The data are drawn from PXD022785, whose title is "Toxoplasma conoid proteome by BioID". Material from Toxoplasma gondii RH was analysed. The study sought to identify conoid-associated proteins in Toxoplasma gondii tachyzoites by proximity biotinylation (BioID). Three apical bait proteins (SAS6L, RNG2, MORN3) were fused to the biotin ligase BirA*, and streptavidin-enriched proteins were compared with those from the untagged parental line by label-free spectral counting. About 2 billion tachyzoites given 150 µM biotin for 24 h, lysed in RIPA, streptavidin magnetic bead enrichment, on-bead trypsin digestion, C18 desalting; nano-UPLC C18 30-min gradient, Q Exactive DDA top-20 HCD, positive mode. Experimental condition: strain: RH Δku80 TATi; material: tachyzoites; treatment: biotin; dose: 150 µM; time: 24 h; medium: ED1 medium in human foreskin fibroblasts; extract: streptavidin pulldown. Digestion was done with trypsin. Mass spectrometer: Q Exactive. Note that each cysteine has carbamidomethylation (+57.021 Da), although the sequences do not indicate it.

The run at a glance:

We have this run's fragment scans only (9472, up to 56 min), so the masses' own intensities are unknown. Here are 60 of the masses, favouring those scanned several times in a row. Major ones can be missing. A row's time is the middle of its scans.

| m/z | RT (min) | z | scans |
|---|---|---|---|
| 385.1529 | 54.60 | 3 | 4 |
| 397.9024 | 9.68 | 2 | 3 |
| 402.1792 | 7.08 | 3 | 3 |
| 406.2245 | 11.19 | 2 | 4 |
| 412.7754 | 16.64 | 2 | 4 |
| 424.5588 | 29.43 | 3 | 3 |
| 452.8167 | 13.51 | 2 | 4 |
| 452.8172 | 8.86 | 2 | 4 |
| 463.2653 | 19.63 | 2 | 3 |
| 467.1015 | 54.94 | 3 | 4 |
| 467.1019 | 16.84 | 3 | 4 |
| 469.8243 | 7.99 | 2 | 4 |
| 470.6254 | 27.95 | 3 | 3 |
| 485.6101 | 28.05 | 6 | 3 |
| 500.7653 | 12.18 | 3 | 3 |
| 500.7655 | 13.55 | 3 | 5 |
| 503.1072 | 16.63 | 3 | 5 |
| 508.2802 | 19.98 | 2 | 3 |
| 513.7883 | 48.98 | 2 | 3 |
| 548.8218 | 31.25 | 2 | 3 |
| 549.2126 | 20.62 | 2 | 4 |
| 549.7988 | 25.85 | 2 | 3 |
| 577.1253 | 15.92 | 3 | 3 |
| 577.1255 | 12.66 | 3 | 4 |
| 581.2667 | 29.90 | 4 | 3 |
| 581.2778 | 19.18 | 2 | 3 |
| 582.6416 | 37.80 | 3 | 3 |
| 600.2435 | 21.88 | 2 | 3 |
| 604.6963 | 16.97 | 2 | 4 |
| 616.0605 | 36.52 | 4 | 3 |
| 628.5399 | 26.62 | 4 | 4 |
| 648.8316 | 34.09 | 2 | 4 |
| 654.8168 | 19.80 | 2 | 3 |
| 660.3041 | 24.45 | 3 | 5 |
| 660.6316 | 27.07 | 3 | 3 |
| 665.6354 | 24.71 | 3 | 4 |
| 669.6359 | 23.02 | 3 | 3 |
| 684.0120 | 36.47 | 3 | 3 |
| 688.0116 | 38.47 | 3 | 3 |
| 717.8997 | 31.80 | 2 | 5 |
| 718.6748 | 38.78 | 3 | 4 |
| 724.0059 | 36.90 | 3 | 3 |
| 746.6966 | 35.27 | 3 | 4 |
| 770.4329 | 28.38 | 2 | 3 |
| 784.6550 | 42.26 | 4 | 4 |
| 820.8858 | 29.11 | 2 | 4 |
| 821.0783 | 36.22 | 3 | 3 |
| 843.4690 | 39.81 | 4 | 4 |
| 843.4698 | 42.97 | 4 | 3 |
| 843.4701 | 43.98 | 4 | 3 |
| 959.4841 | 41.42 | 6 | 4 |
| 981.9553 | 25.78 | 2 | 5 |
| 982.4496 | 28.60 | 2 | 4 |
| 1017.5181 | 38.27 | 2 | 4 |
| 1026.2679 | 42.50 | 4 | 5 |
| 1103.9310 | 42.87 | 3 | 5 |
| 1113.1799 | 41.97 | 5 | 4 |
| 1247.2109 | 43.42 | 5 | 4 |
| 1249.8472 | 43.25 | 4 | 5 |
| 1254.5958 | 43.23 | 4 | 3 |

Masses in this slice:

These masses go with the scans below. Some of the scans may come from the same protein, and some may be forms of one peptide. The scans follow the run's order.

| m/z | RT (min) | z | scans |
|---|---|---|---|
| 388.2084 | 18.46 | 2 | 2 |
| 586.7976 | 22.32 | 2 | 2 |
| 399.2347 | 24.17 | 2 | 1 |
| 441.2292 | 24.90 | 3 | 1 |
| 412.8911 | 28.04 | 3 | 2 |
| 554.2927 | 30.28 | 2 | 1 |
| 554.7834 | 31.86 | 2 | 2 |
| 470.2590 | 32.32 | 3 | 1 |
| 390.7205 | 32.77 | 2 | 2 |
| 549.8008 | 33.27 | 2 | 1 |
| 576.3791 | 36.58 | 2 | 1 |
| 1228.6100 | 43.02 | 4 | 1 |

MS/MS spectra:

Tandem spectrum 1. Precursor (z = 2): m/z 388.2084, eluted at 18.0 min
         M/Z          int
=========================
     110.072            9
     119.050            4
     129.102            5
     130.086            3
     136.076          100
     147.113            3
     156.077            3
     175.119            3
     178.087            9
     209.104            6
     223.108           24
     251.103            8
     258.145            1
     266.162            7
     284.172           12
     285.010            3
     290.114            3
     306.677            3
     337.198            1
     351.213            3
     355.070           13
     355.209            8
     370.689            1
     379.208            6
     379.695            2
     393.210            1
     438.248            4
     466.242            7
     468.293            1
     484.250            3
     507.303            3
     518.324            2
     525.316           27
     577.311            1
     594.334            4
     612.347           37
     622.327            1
Ions assigned:
147.113: y1 +K
284.172: y2 +H
355.209: y3 +A
468.293: y4 +I
525.316: y5 +G
612.347: y6 +S
306.677: y6^2
251.103: b2 +YS
129.102: y1-18
130.086: y1-17
266.162: y2-18
337.198: y3-18
594.334: y6-18
290.114: b3-18
223.108: a2
379.208: prec-18^2
379.695: prec-17^2
209.104: internal AH
258.145: internal SGI
110.072: Imm-H
136.076: Imm-Y
Plausible peptides:
* YSGIAHK (firm)
Protein: 60S ribosomal protein L28, putative (BN1205_026150, A0A0F7UWV9)

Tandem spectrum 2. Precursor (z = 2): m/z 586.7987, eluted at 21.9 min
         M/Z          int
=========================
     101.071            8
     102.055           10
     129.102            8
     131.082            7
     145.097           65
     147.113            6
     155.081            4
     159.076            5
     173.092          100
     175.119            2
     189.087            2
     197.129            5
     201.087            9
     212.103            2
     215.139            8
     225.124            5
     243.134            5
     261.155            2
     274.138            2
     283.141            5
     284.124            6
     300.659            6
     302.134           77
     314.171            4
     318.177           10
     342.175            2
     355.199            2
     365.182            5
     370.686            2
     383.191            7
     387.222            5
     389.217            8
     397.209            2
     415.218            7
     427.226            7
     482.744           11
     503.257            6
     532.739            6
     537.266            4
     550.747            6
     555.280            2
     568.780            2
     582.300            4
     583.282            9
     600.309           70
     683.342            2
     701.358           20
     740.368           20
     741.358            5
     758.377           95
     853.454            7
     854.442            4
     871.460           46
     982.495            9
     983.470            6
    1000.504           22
Ions assigned:
147.113: y1 +K
261.155: y2 +N
318.177: y3 +G
389.217: y4 +A
503.257: y5 +N
600.309: y6 +P
300.659: y6^2
701.358: y7 +T
758.377: y8 +G
871.460: y9 +L
1000.504: y10 +E
173.092: b2 +TA
302.134: b3 +E
415.218: b4 +L
129.102: y1-18
583.282: y6-17
683.342: y7-18
342.175: y7-18^2
740.368: y8-18
741.358: y8-17
370.686: y8-18^2
853.454: y9-18
854.442: y9-17
427.226: y9-18^2
982.495: y10-18
983.470: y10-17
155.081: b2-18
284.124: b3-18
397.209: b4-18
555.280: b6-18
145.097: a2
274.138: a3
387.222: a4
131.082: internal GT-28
159.076: internal GT
201.087: internal AE
212.103: internal PN
215.139: internal EL-28
225.124: internal EL-18
243.134: internal EL
283.141: internal PNA
314.171: internal AEL
102.055: Imm-E
Plausible peptides:
* TAELGTPNAGNK (firm)
Protein: fructose-bisphosphatase (BN1205_043910, B6KIC4)

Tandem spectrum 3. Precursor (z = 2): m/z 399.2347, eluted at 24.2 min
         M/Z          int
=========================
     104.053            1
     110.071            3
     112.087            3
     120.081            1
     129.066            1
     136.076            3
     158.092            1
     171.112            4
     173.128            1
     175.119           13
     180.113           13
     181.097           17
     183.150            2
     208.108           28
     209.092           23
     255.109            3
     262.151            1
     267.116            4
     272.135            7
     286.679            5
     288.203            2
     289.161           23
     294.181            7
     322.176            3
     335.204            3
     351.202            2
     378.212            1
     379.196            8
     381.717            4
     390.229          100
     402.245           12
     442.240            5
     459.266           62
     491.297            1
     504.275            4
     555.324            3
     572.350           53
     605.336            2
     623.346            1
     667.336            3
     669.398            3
Ions assigned:
175.119: y1 +R
289.161: y2 +N
402.245: y3 +L
459.266: y4 +G
572.350: y5 +L
286.679: y5^2
669.398: y6 +P
335.204: y6^2
623.346: b6
158.092: y1-17
272.135: y2-17
442.240: y4-17
555.324: y5-17
208.108: b2-18
209.092: b2-17
322.176: b3-17
378.212: b4-18
379.196: b4-17
491.297: b5-18
605.336: b6-18
390.229: prec-18^2
171.112: internal LG
112.087: Imm-R-17
Plausible peptides:
* QPLGLNR (firm)
Protein: 60S ribosomal protein L28, putative (BN1205_026150, A0A0F7UWV9)

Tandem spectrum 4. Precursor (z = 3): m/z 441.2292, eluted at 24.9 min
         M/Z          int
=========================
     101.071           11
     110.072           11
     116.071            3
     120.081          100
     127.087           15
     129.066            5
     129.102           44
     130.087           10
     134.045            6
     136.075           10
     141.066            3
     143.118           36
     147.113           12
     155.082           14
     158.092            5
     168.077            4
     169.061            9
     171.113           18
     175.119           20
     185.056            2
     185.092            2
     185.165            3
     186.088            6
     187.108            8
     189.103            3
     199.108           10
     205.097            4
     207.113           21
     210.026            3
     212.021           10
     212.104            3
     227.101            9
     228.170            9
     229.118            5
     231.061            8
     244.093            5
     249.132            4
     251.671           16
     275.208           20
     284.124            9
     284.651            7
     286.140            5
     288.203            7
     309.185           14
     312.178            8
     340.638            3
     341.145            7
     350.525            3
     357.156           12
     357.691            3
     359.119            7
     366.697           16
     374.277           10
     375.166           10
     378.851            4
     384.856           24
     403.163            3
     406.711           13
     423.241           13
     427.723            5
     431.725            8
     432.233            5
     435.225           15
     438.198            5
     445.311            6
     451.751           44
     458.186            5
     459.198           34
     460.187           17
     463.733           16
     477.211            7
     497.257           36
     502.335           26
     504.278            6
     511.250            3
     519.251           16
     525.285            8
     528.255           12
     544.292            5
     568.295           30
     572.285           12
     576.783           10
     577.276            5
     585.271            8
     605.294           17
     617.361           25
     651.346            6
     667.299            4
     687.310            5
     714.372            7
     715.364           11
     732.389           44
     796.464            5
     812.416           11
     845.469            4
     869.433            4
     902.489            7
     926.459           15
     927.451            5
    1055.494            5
Ions assigned:
147.113: y1 +K
275.208: y2 +K
374.277: y3 +V
445.311: y4 +A
502.335: y5 +G
251.671: y5^2
617.361: y6 +D
309.185: y6^2
732.389: y7 +D
366.697: y7^2
845.469: y8 +L
423.241: y8^2
902.489: y9 +G
451.751: y9^2
525.285: y10^2 +F
350.525: y10^3
186.088: b2 +QG
477.211: b5 +SFG
129.102: y1-18
130.087: y1-17
714.372: y7-18
715.364: y7-17
357.691: y7-18^2
168.077: b2-18
169.061: b2-17
403.163: b4-17
459.198: b5-18
460.187: b5-17
572.285: b6-18
687.310: b7-18
101.071: a1
158.092: a2
435.225: prec-18^3
129.066: internal GA
143.118: internal GL-28
171.113: internal GL
205.097: internal FG
228.170: internal VK
229.118: internal LD
231.061: internal DD
244.093: internal DGA
286.140: internal GLD
359.119: internal DDGA
120.081: Imm-F
Plausible peptides:
* QGSFGLDDGAVKK (firm)
Protein: fructose-bisphosphatase (BN1205_043910, B6KIC4)

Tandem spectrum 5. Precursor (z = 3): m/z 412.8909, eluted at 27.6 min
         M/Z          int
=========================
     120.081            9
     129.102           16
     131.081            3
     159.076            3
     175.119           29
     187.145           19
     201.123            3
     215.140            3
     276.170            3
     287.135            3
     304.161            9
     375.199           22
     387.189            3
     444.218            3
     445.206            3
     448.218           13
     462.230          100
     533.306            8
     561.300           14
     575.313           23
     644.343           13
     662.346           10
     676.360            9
Ions assigned:
175.119: y1 +R
304.161: y2 +E
375.199: y3 +A
462.230: y4 +S
575.313: y5 +L
676.360: y6 +T
276.170: b2 +KF
448.218: b4 +N(deam)G
561.300: b5 +I
662.346: b6 +T
287.135: y2-17
444.218: y4-18
445.206: y4-17
644.343: b6-18
533.306: a5
131.081: internal SA-28
159.076: internal SA
187.145: internal IT-28
201.123: internal LS
215.140: internal IT
387.189: internal N(deam)GIT
120.081: Imm-F
Plausible peptides:
* KFN(deam)GITLSAER (good)
Protein: 60S ribosomal protein L28, putative (BN1205_026150, A0A0F7UWV9)

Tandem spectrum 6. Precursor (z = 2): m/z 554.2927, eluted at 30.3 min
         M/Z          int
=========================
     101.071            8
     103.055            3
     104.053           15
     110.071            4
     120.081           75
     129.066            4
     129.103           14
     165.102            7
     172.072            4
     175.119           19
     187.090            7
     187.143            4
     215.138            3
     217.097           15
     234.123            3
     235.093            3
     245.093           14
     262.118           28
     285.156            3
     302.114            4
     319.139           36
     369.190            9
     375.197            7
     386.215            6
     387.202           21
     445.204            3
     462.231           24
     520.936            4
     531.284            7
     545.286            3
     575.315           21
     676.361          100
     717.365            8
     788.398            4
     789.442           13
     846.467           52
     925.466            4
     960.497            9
Relative to scan 5, the neutral mass is about 129.08 Da lighter. Recurring here: that scan's y1, y3, y4, y5 and y6. Moved by the same mass: scan 5's b4 to 319.139 (b3 here).
Ions assigned:
175.119: y1 +R
375.197: y3 +AE
462.231: y4 +S
575.315: y5 +L
676.361: y6 +T
789.442: y7 +I
846.467: y8 +G
262.118: b2 +FN
319.139: b3 +G
445.204: y4-17
245.093: b2-17
302.114: b3-17
234.123: a2
545.286: prec-18^2
172.072: internal NG
187.143: internal IT-28
215.138: internal IT
285.156: internal NGI
120.081: Imm-F
Plausible peptides:
* FNGITLSAER (firm)
Protein: 60S ribosomal protein L28, putative (BN1205_026150, A0A0F7UWV9)

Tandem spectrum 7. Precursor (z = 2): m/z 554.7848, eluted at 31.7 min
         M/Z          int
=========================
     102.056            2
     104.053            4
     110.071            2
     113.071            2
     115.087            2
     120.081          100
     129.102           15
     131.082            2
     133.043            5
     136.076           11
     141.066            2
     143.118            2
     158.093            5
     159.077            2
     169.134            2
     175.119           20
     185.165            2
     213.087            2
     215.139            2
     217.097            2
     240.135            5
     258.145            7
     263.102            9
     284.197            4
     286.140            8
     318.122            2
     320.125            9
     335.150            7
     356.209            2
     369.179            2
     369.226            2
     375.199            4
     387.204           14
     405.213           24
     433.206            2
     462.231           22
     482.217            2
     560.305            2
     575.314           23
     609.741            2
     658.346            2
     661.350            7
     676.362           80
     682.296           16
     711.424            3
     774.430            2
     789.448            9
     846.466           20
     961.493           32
Compared with scan 6, this peptide measures about 0.98 Da heavier. Recurring here: that scan's y1, y3, y4, y5, y6, y7 and y8. Shifted by that mass: scan 6's b2 to 263.102, b3 to 320.125.
Ions assigned:
175.119: y1 +R
375.199: y3 +AE
462.231: y4 +S
575.314: y5 +L
676.362: y6 +T
789.448: y7 +I
846.466: y8 +G
961.493: y9 +N(deam)
263.102: b2 +FN(deam)
320.125: b3 +G
433.206: b4 +I
158.093: y1-17
658.346: y6-18
405.213: a4
131.082: internal SA-28
141.066: internal SA-18
159.077: internal SA
215.139: internal IT
286.140: internal N(deam)GI
102.056: Imm-E
120.081: Imm-F
Plausible peptides:
* FN(deam)GITLSAER (firm)
Protein: 60S ribosomal protein L28, putative (BN1205_026150, A0A0F7UWV9)

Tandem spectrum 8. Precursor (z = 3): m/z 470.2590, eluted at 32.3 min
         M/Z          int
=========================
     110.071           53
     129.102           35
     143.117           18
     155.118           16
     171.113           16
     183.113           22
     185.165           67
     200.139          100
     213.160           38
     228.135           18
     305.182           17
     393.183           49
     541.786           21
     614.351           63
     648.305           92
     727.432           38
Ions assigned:
305.182: y3 +GTK
648.305: y6 +PMD
393.183: y7^2 +H
541.786: y10^2 +ALI
228.135: b2 +NL
129.102: y1-18
200.139: a2
143.117: internal VA-28
171.113: internal VA
185.165: internal LV-28
213.160: internal LV
110.071: Imm-H
Plausible peptides:
* NLVALIHPMDGTK (good)
Protein: fructose-bisphosphatase (BN1205_043910, B6KIC4)

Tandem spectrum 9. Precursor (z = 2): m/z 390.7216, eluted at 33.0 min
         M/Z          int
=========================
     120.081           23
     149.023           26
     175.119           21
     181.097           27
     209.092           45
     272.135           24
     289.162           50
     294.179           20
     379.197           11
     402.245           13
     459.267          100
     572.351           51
Compared with scan 3, this peptide measures about 17.03 Da lighter. Shared peaks include that scan's y1, y2, y3, y4 and y5.
Ions assigned:
175.119: y1 +R
289.162: y2 +N
402.245: y3 +L
459.267: y4 +G
572.351: y5 +L
209.092: b2 +(pyro)-QP
379.197: b4 +LG
272.135: y2-17
181.097: a2
294.179: a3
Plausible peptides:
* (pyro)-QPLGLNR (firm)
Protein: 60S ribosomal protein L28, putative (BN1205_026150, A0A0F7UWV9)

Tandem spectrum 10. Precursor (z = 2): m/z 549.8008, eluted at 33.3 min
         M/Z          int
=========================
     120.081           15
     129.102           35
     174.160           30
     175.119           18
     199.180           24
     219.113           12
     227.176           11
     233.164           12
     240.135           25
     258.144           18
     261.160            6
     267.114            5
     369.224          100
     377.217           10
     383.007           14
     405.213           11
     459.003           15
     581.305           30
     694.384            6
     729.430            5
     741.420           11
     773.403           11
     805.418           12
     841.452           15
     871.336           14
Ions assigned:
175.119: y1 +R
369.224: y3 +PP
581.305: y5 +PD
694.384: y6 +I
841.452: y7 +F
258.144: b3 +GSI
405.213: b4 +F
240.135: b3-18
377.217: a4
233.164: internal IF-28
261.160: internal IF
120.081: Imm-F
Plausible peptides:
* GSIFIPDPPR (firm)
Protein: fructose-bisphosphatase (BN1205_043910, B6KIC4)

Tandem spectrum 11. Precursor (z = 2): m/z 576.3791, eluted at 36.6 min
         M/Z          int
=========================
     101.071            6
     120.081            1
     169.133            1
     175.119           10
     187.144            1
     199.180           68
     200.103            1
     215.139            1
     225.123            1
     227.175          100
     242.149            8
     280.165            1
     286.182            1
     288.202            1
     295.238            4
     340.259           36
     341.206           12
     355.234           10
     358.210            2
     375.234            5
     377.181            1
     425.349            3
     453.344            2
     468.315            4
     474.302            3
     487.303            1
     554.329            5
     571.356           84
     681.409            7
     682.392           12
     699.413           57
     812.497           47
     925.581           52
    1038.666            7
Ions assigned:
175.119: y1 +R
288.202: y2 +L
375.234: y3 +S
474.302: y4 +V
571.356: y5 +P
286.182: y5^2
699.413: y6 +Q
812.497: y7 +I
925.581: y8 +L
1038.666: y9 +L
227.175: b2 +IL
340.259: b3 +L
453.344: b4 +I
358.210: y3-17
554.329: y5-17
681.409: y6-18
682.392: y6-17
341.206: y6-18^2
199.180: a2
425.349: a4
242.149: internal IQ
355.234: internal LIQ
468.315: internal LLIQ
101.071: Imm-Q
Plausible peptides:
* ILLIQPVSLR (firm)
Protein: fructose-bisphosphatase (BN1205_043910, B6KIC4)

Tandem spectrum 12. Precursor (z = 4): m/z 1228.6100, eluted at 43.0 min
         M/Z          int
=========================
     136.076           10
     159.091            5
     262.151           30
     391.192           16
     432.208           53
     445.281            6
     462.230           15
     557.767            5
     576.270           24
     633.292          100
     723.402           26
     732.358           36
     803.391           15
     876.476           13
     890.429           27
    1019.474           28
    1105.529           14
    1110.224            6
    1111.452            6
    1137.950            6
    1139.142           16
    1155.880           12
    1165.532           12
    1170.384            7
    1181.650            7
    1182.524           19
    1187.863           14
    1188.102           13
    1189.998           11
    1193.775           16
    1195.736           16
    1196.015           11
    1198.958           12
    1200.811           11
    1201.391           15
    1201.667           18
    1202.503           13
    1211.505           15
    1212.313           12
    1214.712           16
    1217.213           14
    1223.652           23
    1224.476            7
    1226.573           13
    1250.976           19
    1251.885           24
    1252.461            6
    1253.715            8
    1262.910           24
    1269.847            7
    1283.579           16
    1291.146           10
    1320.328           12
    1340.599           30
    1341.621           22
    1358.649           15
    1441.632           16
Ions assigned: none made
Plausible peptides: unidentified

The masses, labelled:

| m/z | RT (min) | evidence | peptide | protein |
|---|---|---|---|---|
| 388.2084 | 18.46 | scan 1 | YSGIAHK | 60S ribosomal protein L28, putative (A0A0F7UWV9) |
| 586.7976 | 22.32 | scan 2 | TAELGTPNAGNK | fructose-bisphosphatase (B6KIC4) |
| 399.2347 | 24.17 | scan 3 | QPLGLNR | 60S ribosomal protein L28, putative (A0A0F7UWV9) |
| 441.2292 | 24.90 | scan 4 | QGSFGLDDGAVKK | fructose-bisphosphatase (B6KIC4) |
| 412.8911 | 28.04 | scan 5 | KFN(deam)GITLSAER | 60S ribosomal protein L28, putative (A0A0F7UWV9) |
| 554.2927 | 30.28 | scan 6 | FNGITLSAER | 60S ribosomal protein L28, putative (A0A0F7UWV9) |
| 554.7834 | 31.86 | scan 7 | FN(deam)GITLSAER | 60S ribosomal protein L28, putative (A0A0F7UWV9) |
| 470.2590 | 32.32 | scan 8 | NLVALIHPMDGTK | fructose-bisphosphatase (B6KIC4) |
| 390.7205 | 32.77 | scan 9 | (pyro)-QPLGLNR | 60S ribosomal protein L28, putative (A0A0F7UWV9) |
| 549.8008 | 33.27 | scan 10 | GSIFIPDPPR | fructose-bisphosphatase (B6KIC4) |
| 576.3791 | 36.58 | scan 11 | ILLIQPVSLR | fructose-bisphosphatase (B6KIC4) |
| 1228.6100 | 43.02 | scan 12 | unknown | - |

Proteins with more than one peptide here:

- Scans 1, 3, 5, 6, 7 and 9: 4 peptides of 60S ribosomal protein L28, putative (BN1205_026150, A0A0F7UWV9). These scans cover residues 20-30 and 41-54 of its 129 residues.
- Scans 2, 4, 8, 10 and 11: 5 peptides of fructose-bisphosphatase (BN1205_043910, B6KIC4). These scans cover residues 16-25, 80-92, 141-153, 328-337 and 374-385 of its 388 residues.